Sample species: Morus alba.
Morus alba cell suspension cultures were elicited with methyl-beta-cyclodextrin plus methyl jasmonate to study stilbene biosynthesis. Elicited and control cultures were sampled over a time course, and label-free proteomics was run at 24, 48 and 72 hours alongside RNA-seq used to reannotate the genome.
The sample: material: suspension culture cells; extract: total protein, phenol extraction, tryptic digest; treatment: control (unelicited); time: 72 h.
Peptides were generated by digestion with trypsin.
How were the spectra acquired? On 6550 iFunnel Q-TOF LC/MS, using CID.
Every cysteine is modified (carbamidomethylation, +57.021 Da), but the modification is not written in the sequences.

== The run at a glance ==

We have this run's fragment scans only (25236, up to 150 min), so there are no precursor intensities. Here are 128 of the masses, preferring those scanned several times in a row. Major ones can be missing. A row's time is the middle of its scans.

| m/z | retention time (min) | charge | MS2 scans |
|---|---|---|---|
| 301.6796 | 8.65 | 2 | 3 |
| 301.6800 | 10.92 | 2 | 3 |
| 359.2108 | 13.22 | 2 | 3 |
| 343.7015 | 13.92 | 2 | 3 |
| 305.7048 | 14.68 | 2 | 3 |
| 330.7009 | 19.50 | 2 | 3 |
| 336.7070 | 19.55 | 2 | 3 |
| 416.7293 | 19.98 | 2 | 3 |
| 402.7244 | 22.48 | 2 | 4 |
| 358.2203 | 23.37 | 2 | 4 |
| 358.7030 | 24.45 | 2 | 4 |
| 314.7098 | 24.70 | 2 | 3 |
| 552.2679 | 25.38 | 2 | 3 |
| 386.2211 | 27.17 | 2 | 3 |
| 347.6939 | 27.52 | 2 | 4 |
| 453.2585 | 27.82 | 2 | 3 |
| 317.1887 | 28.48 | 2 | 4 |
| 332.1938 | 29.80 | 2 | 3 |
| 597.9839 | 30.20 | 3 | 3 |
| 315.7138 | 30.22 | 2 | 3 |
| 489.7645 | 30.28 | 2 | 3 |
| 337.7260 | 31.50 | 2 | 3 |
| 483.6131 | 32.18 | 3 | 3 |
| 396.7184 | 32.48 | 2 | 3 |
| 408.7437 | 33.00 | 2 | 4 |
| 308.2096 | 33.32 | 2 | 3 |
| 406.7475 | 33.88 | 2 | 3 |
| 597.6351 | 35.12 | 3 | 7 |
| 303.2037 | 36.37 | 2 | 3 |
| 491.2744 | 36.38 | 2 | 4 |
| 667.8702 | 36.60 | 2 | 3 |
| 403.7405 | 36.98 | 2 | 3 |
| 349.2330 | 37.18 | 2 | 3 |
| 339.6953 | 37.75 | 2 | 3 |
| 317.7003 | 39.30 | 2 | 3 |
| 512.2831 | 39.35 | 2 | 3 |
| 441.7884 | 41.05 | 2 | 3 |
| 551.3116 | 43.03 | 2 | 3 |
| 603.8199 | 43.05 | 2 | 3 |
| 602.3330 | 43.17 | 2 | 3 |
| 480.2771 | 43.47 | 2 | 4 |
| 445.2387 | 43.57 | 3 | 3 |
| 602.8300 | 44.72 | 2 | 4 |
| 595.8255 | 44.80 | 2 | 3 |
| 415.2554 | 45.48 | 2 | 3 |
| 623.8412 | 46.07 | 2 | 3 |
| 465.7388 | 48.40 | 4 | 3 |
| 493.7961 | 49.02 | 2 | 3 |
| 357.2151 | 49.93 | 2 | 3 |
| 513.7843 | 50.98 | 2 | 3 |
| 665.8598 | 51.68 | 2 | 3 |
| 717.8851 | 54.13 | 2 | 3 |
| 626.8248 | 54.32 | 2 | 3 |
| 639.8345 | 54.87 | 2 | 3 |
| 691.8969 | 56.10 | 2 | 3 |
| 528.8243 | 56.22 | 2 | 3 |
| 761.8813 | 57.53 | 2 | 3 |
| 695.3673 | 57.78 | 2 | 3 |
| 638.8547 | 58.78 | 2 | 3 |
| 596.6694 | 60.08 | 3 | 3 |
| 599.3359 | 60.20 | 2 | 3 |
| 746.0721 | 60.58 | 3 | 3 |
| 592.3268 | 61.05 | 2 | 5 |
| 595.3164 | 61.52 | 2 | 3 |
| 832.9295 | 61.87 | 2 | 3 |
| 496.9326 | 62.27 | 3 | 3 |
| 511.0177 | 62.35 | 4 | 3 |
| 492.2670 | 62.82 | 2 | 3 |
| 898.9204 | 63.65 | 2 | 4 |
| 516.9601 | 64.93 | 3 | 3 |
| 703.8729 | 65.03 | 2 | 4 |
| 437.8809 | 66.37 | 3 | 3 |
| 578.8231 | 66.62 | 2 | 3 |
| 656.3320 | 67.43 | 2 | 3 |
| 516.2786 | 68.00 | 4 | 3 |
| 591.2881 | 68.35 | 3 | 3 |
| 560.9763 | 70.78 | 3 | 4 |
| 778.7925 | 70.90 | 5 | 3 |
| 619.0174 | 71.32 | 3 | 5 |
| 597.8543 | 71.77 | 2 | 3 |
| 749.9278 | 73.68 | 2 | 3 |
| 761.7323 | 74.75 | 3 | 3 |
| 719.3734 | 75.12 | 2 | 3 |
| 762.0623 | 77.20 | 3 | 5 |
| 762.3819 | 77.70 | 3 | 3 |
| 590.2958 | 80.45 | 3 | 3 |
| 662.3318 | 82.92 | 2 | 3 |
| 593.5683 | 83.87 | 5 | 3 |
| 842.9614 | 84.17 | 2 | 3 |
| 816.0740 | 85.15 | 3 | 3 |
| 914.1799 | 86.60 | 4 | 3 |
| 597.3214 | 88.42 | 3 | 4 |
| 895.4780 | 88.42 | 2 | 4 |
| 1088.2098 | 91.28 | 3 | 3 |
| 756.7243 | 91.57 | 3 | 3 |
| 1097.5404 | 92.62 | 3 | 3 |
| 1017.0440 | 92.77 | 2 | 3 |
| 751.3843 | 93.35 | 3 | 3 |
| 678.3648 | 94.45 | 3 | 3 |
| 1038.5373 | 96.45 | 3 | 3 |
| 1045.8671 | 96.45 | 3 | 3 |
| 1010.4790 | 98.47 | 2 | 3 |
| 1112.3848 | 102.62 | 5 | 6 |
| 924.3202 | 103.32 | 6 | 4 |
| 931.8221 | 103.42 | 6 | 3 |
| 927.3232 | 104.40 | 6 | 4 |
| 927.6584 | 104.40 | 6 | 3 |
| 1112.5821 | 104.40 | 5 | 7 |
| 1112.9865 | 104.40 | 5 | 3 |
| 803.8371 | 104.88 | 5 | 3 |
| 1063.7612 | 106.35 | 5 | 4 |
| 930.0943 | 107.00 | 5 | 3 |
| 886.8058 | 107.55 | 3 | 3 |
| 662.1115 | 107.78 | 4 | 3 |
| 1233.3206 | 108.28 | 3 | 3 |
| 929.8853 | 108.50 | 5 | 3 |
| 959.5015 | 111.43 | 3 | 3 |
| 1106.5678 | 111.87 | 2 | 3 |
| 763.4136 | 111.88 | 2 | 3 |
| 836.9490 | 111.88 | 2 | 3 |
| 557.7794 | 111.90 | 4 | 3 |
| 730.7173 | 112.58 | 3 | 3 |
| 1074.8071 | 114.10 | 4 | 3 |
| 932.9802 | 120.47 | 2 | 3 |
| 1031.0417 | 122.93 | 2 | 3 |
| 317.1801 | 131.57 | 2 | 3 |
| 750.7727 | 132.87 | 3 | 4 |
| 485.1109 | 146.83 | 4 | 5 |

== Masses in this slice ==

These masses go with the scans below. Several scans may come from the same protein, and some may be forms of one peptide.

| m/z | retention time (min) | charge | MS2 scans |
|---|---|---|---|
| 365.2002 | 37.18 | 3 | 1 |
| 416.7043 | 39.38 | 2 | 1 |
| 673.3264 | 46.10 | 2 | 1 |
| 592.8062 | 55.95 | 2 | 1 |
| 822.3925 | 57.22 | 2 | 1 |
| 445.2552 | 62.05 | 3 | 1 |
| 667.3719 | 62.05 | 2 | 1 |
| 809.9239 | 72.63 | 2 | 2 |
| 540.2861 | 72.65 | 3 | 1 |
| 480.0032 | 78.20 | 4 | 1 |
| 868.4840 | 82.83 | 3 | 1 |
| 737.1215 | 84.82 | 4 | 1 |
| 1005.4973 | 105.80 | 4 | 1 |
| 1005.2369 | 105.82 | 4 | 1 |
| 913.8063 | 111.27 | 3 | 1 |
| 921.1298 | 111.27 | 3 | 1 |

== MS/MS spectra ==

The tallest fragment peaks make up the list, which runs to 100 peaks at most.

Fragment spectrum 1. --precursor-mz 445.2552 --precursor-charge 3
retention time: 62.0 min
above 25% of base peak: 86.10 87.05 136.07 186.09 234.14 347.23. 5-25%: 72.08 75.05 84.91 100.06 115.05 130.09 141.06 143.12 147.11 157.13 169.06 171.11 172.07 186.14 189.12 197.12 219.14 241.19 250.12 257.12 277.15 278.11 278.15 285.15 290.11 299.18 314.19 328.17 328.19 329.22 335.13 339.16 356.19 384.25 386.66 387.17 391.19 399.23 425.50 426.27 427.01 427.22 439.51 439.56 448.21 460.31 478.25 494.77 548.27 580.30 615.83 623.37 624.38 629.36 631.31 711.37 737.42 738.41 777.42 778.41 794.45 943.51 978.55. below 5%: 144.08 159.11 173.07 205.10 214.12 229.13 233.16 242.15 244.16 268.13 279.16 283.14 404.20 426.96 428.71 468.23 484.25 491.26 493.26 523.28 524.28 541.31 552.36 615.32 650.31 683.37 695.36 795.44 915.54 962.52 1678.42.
What each peak is: 72.08 -> imm. V, 86.10 -> imm. L/I, 87.05 -> imm. N, 130.09 -> y1-NH3, 136.07 -> imm. Y, 143.12 -> internal AV-CO, 169.06 -> b2-NH3, 171.11 -> internal AV, 172.07 -> internal GN, 186.09 -> b2, 229.13 -> a3, 234.14 -> y2, 242.15 -> internal AVA, 257.12 -> b3, 285.15 -> internal NAV, 328.19 -> a4, 329.22 -> y3-H2O, 335.13 -> internal GNY, 339.16 -> b4-NH3, 347.23 -> y3, 356.19 -> b4, 399.23 -> a5, 427.22 -> b5, 448.21 -> internal LGNY, 460.31 -> y4, 523.28 -> b6-NH3, 580.30 -> b7-NH3, 623.37 -> y5, 711.37 -> b8, 737.42 -> y6, 777.42 -> y7-NH3, 794.45 -> y7, 978.55 -> y9
Proposed peptide: ANAVALGNYLISK - 99%

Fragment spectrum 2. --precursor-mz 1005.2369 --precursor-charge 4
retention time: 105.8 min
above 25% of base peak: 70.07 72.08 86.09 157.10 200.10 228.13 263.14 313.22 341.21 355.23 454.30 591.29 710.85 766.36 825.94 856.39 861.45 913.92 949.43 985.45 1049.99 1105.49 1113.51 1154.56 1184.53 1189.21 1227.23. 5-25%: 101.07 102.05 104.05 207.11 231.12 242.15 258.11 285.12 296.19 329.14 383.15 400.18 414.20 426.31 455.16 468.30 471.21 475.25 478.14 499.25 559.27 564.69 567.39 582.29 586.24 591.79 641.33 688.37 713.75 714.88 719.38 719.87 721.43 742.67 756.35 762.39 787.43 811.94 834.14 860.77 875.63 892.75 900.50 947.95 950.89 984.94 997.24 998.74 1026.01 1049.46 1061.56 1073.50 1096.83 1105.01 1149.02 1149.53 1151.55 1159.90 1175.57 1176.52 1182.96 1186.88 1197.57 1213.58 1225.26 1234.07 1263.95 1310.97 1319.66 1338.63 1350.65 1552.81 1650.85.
What each peak is: 70.07 -> imm. P, 72.08 -> imm. V, 86.09 -> imm. L/I, 101.07 -> imm. Q, 102.05 -> imm. E, 104.05 -> imm. M, 157.10 -> b2, 200.10 -> internal AQ, 228.13 -> b3, 242.15 -> internal GAL, 258.11 -> internal QE, 355.23 -> internal GALL, 426.31 -> a5, 454.30 -> b5, 478.14 -> internal CDMA, 567.39 -> b6, 582.29 -> b11-H2O++, 591.29 -> b11++, 688.37 -> y6, 710.85 -> b14-H2O++, 719.87 -> b14++, 742.67 -> y19+++, 766.36 -> y20+++, 787.43 -> y7, 825.94 -> b16++, 856.39 -> y14++, 861.45 -> b17++, 900.50 -> y8, 913.92 -> y15++, 949.43 -> y16++, 984.94 -> y17++, 1049.46 -> y18++, 1105.01 -> y19-NH3++, 1113.51 -> y19++, 1149.02 -> y20++, 1175.57 -> y10, 1184.53 -> y21++, 1234.07 -> y22++, 1338.63 -> y11, 1650.85 -> b16
Proposed peptide: VGALLLCDMAHISGLVAAQEAADPFEYCDIVTTTTHK - 99%

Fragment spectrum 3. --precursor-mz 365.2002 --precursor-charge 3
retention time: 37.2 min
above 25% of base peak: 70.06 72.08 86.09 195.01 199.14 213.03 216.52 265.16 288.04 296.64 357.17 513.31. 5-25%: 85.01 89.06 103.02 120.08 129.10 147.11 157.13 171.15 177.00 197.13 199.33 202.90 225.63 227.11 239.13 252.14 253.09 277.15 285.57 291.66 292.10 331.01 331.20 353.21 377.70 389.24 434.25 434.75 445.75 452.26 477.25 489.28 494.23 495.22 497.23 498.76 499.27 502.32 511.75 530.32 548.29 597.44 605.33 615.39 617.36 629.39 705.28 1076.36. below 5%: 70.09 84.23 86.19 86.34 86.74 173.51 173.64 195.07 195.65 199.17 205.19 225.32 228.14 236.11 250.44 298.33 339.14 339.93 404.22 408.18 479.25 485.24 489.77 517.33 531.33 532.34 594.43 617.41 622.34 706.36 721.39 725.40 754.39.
What each peak is: 70.06 -> imm. P, 86.09 -> imm. L/I, 147.11 -> y1, 227.11 -> b2, 296.64 -> b5++, 389.24 -> y3, 434.25 -> y7++, 477.25 -> b4, 489.77 -> y8-H2O++, 495.22 -> internal EIHD, 502.32 -> y4, 617.36 -> y5, 754.39 -> y6
Proposed peptide: PEIHDLIEK - 95%

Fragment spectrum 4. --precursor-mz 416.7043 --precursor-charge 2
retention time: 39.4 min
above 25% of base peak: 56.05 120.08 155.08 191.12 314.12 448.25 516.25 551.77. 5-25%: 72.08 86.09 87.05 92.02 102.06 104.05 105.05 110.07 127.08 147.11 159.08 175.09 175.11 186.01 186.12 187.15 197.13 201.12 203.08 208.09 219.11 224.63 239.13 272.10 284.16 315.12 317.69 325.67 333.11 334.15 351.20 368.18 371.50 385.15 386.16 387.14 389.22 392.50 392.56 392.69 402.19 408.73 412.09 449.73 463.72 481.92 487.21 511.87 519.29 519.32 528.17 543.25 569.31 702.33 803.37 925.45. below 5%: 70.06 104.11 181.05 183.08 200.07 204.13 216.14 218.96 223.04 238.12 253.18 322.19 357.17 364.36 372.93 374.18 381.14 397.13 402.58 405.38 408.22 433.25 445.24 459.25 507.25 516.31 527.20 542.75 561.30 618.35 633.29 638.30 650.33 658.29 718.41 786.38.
What each peak is: 70.06 -> imm. P, 104.05 -> imm. M, 120.08 -> imm. F, 147.11 -> y1, 155.08 -> a2, 183.08 -> b2, 224.63 -> y4++, 314.12 -> b3, 325.67 -> y6++, 351.20 -> y3, 385.15 -> b4, 448.25 -> y4, 519.29 -> y5, 650.33 -> y6
Proposed peptide: (pyro)-QAMAPGFK - 95%

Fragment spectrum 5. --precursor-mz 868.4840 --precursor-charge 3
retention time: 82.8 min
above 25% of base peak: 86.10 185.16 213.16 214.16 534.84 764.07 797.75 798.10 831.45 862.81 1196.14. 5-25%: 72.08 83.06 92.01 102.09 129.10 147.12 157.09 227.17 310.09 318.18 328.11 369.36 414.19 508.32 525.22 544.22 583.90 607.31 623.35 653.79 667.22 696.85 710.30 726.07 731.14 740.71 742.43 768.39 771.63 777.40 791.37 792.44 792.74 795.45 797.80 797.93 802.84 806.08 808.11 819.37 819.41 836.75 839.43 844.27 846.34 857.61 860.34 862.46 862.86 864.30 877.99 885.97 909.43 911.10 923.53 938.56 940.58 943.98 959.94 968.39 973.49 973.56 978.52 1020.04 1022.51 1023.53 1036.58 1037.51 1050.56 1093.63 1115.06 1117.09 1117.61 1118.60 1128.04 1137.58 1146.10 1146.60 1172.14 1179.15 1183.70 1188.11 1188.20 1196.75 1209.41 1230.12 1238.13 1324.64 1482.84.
What each peak is: 72.08 -> imm. V, 86.10 -> imm. L/I, 129.10 -> y1-H2O, 185.16 -> a2, 213.16 -> b2, 318.18 -> y3, 534.84 -> y10++, 768.39 -> b14++, 862.46 -> precursor-H2O+++, 862.81 -> precursor-NH3+++, 909.43 -> b9, 938.56 -> y9-NH3, 973.56 -> y17++, 1022.51 -> b10, 1036.58 -> b19++, 1172.14 -> b22++, 1183.70 -> y11, 1196.14 -> y22++, 1482.84 -> y13
Proposed peptide: LVTGGTENHLVLWDLRPLGLTGNK - 90%

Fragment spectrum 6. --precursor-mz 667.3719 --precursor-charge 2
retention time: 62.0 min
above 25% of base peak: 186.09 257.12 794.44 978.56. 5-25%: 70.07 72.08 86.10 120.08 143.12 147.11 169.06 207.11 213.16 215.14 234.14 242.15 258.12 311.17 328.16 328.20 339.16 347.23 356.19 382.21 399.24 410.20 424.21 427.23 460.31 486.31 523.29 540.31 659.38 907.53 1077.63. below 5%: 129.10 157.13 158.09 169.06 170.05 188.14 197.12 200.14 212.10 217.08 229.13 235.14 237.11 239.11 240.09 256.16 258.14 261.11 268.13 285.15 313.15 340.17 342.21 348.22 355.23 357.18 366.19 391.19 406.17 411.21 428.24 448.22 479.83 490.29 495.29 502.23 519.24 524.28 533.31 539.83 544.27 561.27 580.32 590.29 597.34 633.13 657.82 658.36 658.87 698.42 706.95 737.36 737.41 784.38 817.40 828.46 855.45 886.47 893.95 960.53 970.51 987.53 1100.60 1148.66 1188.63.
Same neutral mass as scan 1, at another charge and at about the same time. The peaks in common include that scan's b4, b5, y2, y3, y4, y6, y7 and y9.
What each peak is: 72.08 -> imm. V, 86.10 -> imm. L/I, 147.11 -> y1, 158.09 -> a2, 169.06 -> b2-NH3, 186.09 -> b2, 229.13 -> a3, 234.14 -> y2, 240.09 -> b3-NH3, 257.12 -> b3, 285.15 -> internal NAV, 328.20 -> a4, 339.16 -> b4-NH3, 347.23 -> y3, 355.23 -> internal AVAL, 356.19 -> b4, 410.20 -> b5-NH3, 427.23 -> b5, 448.22 -> internal LGNY, 460.31 -> y4, 523.29 -> b6-NH3, 540.31 -> b6, 597.34 -> b7, 658.36 -> precursor-H2O++, 658.87 -> precursor-NH3++, 737.41 -> y6, 794.44 -> y7, 907.53 -> y8, 970.51 -> b10-NH3, 978.56 -> y9, 987.53 -> b10, 1077.63 -> y10, 1100.60 -> b11, 1148.66 -> y11
Proposed peptide: ANAVALGNYLISK - 90%

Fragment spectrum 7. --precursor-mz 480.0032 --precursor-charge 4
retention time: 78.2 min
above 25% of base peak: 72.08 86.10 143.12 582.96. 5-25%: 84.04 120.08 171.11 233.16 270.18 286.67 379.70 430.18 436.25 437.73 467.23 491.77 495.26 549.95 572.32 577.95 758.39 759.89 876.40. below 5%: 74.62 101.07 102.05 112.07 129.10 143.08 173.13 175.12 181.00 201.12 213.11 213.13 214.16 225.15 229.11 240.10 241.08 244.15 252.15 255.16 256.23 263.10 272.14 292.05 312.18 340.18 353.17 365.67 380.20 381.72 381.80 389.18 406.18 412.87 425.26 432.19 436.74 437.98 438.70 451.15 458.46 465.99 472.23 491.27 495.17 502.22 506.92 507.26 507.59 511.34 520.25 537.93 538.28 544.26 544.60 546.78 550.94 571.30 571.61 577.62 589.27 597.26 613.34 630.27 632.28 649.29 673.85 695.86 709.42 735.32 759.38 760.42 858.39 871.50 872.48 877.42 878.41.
What each peak is: 72.08 -> imm. V, 84.04 -> imm. E-H2O, 86.10 -> imm. L/I, 101.07 -> imm. Q, 120.08 -> imm. F, 143.12 -> a2, 171.11 -> b2, 175.12 -> y1, 213.13 -> y3++, 255.16 -> b5-H2O++, 263.10 -> internal DF, 270.18 -> b3, 286.67 -> y4++, 312.18 -> y2, 379.70 -> y6++, 425.26 -> y3, 436.25 -> y7++, 491.27 -> y8-H2O++, 491.77 -> y8-NH3++, 506.92 -> y12+++, 549.95 -> y13+++, 571.30 -> b10-H2O++, 572.32 -> y4, 582.96 -> y14+++, 758.39 -> y6, 759.89 -> y12++
Proposed peptide: GLVEKDFEQIGEFLHR - 99%

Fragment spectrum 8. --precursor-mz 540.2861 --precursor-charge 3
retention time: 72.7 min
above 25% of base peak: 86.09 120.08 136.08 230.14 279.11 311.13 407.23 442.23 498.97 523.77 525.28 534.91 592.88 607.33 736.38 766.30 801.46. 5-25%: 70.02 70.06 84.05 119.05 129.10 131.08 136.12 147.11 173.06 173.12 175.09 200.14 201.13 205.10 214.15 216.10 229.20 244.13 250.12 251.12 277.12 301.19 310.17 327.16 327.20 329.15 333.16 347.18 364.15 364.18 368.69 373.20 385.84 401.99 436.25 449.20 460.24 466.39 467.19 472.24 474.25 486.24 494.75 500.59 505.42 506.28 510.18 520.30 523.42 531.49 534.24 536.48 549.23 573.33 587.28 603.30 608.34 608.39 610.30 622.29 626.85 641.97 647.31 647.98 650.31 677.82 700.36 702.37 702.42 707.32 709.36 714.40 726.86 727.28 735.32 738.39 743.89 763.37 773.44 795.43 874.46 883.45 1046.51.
What each peak is: 70.06 -> imm. P, 86.09 -> imm. L/I, 120.08 -> imm. F, 129.10 -> y1-H2O, 136.08 -> imm. Y, 147.11 -> y1, 201.13 -> b2, 364.15 -> internal FES, 373.20 -> b4, 407.23 -> y3, 442.23 -> y7++, 460.24 -> b5, 520.30 -> y4, 523.77 -> y8++, 573.33 -> b6, 607.33 -> y5, 736.38 -> b7, 883.45 -> b8, 1046.51 -> y8
Proposed peptide: ISATSIYFESLPYK - 90%

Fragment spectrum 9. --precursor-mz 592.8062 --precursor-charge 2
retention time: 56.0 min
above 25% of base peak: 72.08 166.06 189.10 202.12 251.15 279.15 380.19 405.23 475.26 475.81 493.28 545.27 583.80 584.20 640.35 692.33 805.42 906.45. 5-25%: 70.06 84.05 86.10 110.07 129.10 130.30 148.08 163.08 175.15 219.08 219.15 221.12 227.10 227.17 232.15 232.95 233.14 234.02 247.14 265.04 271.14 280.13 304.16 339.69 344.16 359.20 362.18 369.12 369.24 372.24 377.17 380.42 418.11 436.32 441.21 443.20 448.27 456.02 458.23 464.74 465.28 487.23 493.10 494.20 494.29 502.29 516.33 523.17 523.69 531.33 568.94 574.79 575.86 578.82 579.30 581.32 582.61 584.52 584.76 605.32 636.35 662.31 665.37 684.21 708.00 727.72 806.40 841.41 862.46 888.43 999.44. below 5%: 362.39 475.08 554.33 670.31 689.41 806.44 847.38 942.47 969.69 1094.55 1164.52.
What each peak is: 86.10 -> imm. L/I, 110.07 -> imm. H, 233.14 -> b2-H2O, 247.14 -> b4++, 251.15 -> b2, 304.16 -> y2, 362.18 -> b3-H2O, 377.17 -> b6++, 380.19 -> b3, 465.28 -> a4, 475.26 -> b4-H2O, 493.28 -> b4, 583.80 -> precursor-H2O++, 692.33 -> y5, 805.42 -> y6
Proposed peptide: IHEIMEKER - 75%; or other - 25%

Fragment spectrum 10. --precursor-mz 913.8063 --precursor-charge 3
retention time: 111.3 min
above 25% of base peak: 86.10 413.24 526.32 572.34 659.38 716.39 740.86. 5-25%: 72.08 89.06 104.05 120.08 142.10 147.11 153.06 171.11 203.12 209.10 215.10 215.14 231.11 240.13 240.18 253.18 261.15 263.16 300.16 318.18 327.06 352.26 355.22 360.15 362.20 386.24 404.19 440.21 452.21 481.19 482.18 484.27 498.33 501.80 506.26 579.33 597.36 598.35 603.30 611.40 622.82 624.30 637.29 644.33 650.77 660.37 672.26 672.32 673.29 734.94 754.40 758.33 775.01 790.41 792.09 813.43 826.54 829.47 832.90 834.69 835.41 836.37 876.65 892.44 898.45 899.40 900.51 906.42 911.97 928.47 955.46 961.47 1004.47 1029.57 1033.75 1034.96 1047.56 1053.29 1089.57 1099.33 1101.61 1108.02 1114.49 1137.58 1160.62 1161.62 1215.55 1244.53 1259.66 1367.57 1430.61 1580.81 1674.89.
What each peak is: 72.08 -> imm. V, 86.10 -> imm. L/I, 104.05 -> imm. M, 120.08 -> imm. F, 261.15 -> y2, 300.16 -> b3, 318.18 -> internal FAV, 362.20 -> y3, 413.24 -> b4, 498.33 -> a5, 526.32 -> b5, 572.34 -> y5, 597.36 -> b6, 659.38 -> y6, 716.39 -> y7, 813.43 -> b8, 829.47 -> y8, 898.45 -> y17-NH3++, 900.51 -> y9, 955.46 -> y18-NH3++, 1029.57 -> y10, 1160.62 -> y11, 1161.62 -> y11 iso1, 1259.66 -> y12
Proposed peptide: GIELIASENFTSFAVMEALGSPLTNK - 99%

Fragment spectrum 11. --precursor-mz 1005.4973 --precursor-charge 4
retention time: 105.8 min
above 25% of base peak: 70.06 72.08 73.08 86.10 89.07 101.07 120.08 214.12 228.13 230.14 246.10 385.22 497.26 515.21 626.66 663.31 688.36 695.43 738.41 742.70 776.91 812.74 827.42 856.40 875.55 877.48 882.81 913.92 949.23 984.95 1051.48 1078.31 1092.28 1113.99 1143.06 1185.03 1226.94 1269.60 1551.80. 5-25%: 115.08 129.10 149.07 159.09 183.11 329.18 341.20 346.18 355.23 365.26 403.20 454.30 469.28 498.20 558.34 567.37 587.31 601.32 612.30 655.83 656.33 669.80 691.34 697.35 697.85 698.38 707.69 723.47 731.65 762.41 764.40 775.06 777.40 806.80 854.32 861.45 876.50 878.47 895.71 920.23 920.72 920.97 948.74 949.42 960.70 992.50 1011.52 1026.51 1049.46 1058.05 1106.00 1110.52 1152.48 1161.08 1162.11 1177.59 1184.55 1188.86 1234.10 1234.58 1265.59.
What each peak is: 70.06 -> imm. P, 72.08 -> imm. V, 86.10 -> imm. L/I, 101.07 -> imm. Q, 120.08 -> imm. F, 228.13 -> b3, 385.22 -> y3, 454.30 -> b5, 587.31 -> y5, 688.36 -> y6, 691.34 -> b13++, 856.40 -> y14++, 861.45 -> b17++, 913.92 -> y15++, 949.42 -> y16++, 984.95 -> y17++, 1026.51 -> b10-H2O, 1049.46 -> y18++, 1184.55 -> y21++, 1234.10 -> y22++, 1551.80 -> b15
Proposed peptide: VGALLLCDMAHISGLVAAQEAADPFEYCDIVTTTTHK via the M+1 peak - 50%; or VGALLLCDMAHISGLVAAQ(deam)EAADPFEYCDIVTTTTHK - 35%
Either deamidation, or the instrument picked a heavier isotope.

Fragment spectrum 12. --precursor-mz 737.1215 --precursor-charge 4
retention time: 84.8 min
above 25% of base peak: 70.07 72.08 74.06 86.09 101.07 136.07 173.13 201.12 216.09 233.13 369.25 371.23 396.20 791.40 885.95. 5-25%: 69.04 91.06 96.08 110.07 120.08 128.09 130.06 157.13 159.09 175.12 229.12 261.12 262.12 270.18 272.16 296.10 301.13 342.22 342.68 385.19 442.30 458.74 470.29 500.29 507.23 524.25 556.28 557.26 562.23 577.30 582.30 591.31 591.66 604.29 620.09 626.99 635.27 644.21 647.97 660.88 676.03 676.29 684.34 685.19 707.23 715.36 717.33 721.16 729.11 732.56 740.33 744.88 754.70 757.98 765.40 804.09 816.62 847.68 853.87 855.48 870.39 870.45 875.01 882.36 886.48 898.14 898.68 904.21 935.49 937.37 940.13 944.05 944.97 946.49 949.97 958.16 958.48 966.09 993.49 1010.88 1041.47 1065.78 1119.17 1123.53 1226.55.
What each peak is: 70.07 -> imm. P, 72.08 -> imm. V, 86.09 -> imm. L/I, 101.07 -> imm. Q, 110.07 -> imm. H, 120.08 -> imm. F, 136.07 -> imm. Y, 159.09 -> imm. W, 175.12 -> y1, 272.16 -> internal TAV, 507.23 -> y4-NH3, 524.25 -> y4, 556.28 -> b5, 591.31 -> y10-H2O++, 684.34 -> b6, 744.88 -> y13++, 754.70 -> y21+++, 765.40 -> y6, 885.95 -> y16++, 935.49 -> y8
Proposed peptide: WGVNVQPYSGSPANFAAYTAVLQPHDR - 90%

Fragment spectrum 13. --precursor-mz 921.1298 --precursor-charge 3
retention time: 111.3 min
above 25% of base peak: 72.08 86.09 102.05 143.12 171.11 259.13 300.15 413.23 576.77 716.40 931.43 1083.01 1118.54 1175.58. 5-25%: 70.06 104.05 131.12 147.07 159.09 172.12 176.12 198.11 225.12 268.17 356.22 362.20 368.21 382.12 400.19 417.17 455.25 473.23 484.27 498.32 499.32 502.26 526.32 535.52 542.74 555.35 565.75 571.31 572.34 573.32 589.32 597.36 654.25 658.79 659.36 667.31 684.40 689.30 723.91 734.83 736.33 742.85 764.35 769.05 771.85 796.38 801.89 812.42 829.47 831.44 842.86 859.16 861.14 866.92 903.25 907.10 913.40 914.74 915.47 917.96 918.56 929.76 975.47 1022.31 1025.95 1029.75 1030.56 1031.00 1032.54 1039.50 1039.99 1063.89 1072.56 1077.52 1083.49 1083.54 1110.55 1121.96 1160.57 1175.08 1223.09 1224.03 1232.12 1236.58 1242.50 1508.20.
What each peak is: 70.06 -> imm. P, 72.08 -> imm. V, 86.09 -> imm. L/I, 104.05 -> imm. M, 143.12 -> a2, 171.11 -> b2, 300.15 -> b3, 356.22 -> internal IEL, 362.20 -> y3, 413.23 -> b4, 526.32 -> b5, 572.34 -> y5, 597.36 -> b6, 659.36 -> y6, 684.40 -> b7, 716.40 -> y7, 829.47 -> y8, 915.47 -> precursor-NH3+++, 917.96 -> y17++, 1031.00 -> y19-NH3++, 1039.50 -> y19++, 1083.01 -> y20++, 1118.54 -> y21++, 1175.08 -> y22++, 1175.58 -> b11, 1223.09 -> y23-NH3++
Proposed peptide: GIELIASENFTSFAVMEALGSPLTNK and a sodium ion in place of a proton (+21.982 Da), position not fixed by the fragments - 40%; or other - 60%

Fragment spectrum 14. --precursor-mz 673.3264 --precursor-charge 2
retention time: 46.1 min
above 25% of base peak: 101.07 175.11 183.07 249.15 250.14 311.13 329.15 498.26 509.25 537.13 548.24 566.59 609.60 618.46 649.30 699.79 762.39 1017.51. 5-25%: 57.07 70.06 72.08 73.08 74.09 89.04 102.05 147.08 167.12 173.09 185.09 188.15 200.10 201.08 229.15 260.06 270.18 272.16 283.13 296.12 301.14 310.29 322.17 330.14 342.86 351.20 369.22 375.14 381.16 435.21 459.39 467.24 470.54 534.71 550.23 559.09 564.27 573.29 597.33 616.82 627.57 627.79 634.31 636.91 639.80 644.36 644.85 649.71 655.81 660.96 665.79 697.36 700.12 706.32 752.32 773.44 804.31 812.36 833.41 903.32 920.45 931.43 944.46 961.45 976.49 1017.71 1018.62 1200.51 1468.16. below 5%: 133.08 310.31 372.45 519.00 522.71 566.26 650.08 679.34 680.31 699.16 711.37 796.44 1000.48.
What each peak is: 72.08 -> imm. V, 173.09 -> a2, 183.07 -> b2-H2O, 201.08 -> b2, 272.16 -> internal SAI, 311.13 -> b3-H2O, 329.15 -> b3, 435.21 -> y3, 509.25 -> y9++, 550.23 -> y4, 564.27 -> y10-H2O++, 566.26 -> b6-H2O, 573.29 -> y10++, 649.30 -> y5, 679.34 -> b7-H2O, 680.31 -> b7-NH3, 697.36 -> b7, 762.39 -> y6, 796.44 -> b8, 833.41 -> y7, 920.45 -> y8, 1000.48 -> y9-NH3, 1017.51 -> y9
Proposed peptide: EAQPSAIVDEMR - 99%

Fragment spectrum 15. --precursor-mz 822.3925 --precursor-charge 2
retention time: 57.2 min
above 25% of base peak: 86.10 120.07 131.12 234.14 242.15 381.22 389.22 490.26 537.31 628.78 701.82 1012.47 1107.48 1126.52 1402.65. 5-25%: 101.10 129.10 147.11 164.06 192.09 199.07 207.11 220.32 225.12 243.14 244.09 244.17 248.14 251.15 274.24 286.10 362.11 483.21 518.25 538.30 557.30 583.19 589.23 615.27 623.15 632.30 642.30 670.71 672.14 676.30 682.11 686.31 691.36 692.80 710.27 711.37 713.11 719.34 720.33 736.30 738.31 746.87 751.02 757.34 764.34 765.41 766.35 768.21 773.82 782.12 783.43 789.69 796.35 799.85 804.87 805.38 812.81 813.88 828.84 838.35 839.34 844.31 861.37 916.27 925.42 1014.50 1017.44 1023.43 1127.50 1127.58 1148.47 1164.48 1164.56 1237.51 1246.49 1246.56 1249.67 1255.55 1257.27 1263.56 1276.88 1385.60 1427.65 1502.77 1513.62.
What each peak is: 86.10 -> imm. L/I, 129.10 -> y1-H2O, 147.11 -> y1, 225.12 -> b2-NH3, 234.14 -> y2, 242.15 -> b2, 381.22 -> y3, 389.22 -> b3, 518.25 -> b4, 537.31 -> y5, 615.27 -> b5-NH3, 632.30 -> b5, 701.82 -> y12++, 719.34 -> b6, 757.34 -> y13-NH3++, 765.41 -> y7, 813.88 -> precursor-NH3++, 861.37 -> b7-H2O, 1012.47 -> y9, 1107.48 -> b9, 1126.52 -> y10, 1164.48 -> b10, 1246.56 -> b11-NH3, 1255.55 -> y11, 1263.56 -> b11, 1385.60 -> y12-NH3, 1402.65 -> y12
Proposed peptide: LQFENSCEVGVFSK - 99%

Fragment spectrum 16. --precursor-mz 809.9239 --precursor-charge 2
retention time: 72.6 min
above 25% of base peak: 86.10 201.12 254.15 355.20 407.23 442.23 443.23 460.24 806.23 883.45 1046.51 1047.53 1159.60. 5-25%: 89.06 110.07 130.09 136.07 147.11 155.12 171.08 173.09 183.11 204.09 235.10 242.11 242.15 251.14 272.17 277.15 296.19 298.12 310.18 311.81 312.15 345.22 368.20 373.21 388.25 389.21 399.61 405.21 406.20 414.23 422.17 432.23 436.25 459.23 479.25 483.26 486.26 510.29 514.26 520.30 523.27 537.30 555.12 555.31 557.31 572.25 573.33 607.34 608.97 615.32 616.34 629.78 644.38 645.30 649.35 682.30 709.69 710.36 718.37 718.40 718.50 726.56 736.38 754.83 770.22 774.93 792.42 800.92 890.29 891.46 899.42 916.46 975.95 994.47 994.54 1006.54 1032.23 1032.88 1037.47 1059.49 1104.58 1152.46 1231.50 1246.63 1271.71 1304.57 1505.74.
The same neutral mass as scan 8, at another charge and at about the same time. Shared peaks include that scan's b7, b8, y1, y3, y4, y5, y7++ and y8.
What each peak is: 86.10 -> imm. L/I, 130.09 -> y1-NH3, 136.07 -> imm. Y, 147.11 -> y1, 173.09 -> internal AT, 183.11 -> b2-H2O, 201.12 -> b2, 254.15 -> b3-H2O, 272.17 -> b3, 277.15 -> internal IY, 310.18 -> y2, 355.20 -> b4-H2O, 373.21 -> b4, 389.21 -> y3-H2O, 407.23 -> y3, 442.23 -> y7++, 460.24 -> b5, 520.30 -> y4, 555.31 -> b6-H2O, 573.33 -> b6, 607.34 -> y5, 615.32 -> y10-NH3++, 718.37 -> b7-H2O, 736.38 -> b7, 800.92 -> precursor-H2O++, 883.45 -> b8, 994.47 -> b9-H2O, 1046.51 -> y8, 1159.60 -> y9, 1246.63 -> y10, 1505.74 -> y13
Proposed peptide: ISATSIYFESLPYK - 99%

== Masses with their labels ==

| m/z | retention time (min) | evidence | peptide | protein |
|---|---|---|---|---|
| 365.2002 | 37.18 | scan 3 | PEIHDLIEK | Serine hydroxymethyltransferase (W9RUJ2) |
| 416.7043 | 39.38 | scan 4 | (pyro)-QAMAPGFK | Serine hydroxymethyltransferase (W9RUJ2) |
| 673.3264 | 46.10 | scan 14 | EAQPSAIVDEMR | EIF6 |
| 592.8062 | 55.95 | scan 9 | IHEIMEKER (uncertain) | a variant or close relative of Serine hydroxymethyltransferase (W9RUJ2), if the peptide is right |
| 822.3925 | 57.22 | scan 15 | LQFENSCEVGVFSK | EIF6 |
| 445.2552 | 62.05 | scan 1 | ANAVALGNYLISK | Serine hydroxymethyltransferase (W9RUJ2) |
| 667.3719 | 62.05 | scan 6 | ANAVALGNYLISK | Serine hydroxymethyltransferase (W9RUJ2) |
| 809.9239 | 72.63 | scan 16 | ISATSIYFESLPYK | Serine hydroxymethyltransferase (W9RUJ2) |
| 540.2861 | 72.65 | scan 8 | ISATSIYFESLPYK | Serine hydroxymethyltransferase (W9RUJ2) |
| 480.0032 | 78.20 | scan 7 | GLVEKDFEQIGEFLHR | Serine hydroxymethyltransferase (W9RUJ2) |
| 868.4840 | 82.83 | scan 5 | LVTGGTENHLVLWDLRPLGLTGNK | Serine hydroxymethyltransferase (W9RUJ2) |
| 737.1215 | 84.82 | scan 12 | WGVNVQPYSGSPANFAAYTAVLQPHDR | Serine hydroxymethyltransferase (W9RUJ2) |
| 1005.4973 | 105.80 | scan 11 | VGALLLCDMAHISGLVAAQEAADPFEYCDIVTTTTHK via the M+1 peak (uncertain) | Serine hydroxymethyltransferase (W9RUJ2) |
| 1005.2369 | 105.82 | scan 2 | VGALLLCDMAHISGLVAAQEAADPFEYCDIVTTTTHK | Serine hydroxymethyltransferase (W9RUJ2) |
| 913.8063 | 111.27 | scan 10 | GIELIASENFTSFAVMEALGSPLTNK | Serine hydroxymethyltransferase (W9RUJ2) |
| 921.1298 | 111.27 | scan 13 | GIELIASENFTSFAVMEALGSPLTNK with a sodium ion in place of a proton (+21.982 Da); the site is not settled (only a guess) | Serine hydroxymethyltransferase (W9RUJ2), if the peptide is right |

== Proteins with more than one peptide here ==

- Scans 1, 2, 3, 4, 5, 6, 7, 8, 10, 11, 12 and 16: 9 peptides of Serine hydroxymethyltransferase (L484_026837, W9RUJ2, Morus notabilis). These scans cover residues 17-25, 33-58, 97-123, 147-160, 208-244, 305-312, 320-332, 336-359 and 399-414 of its 471 residues. Scans 9 and 13 may belong here too.
- Scans 14 and 15: 2 peptides of Eukaryotic translation initiation factor 6 (EIF6, W9RQ79, Morus notabilis). These scans cover residues 174-187 and 395-406 of its 414 residues.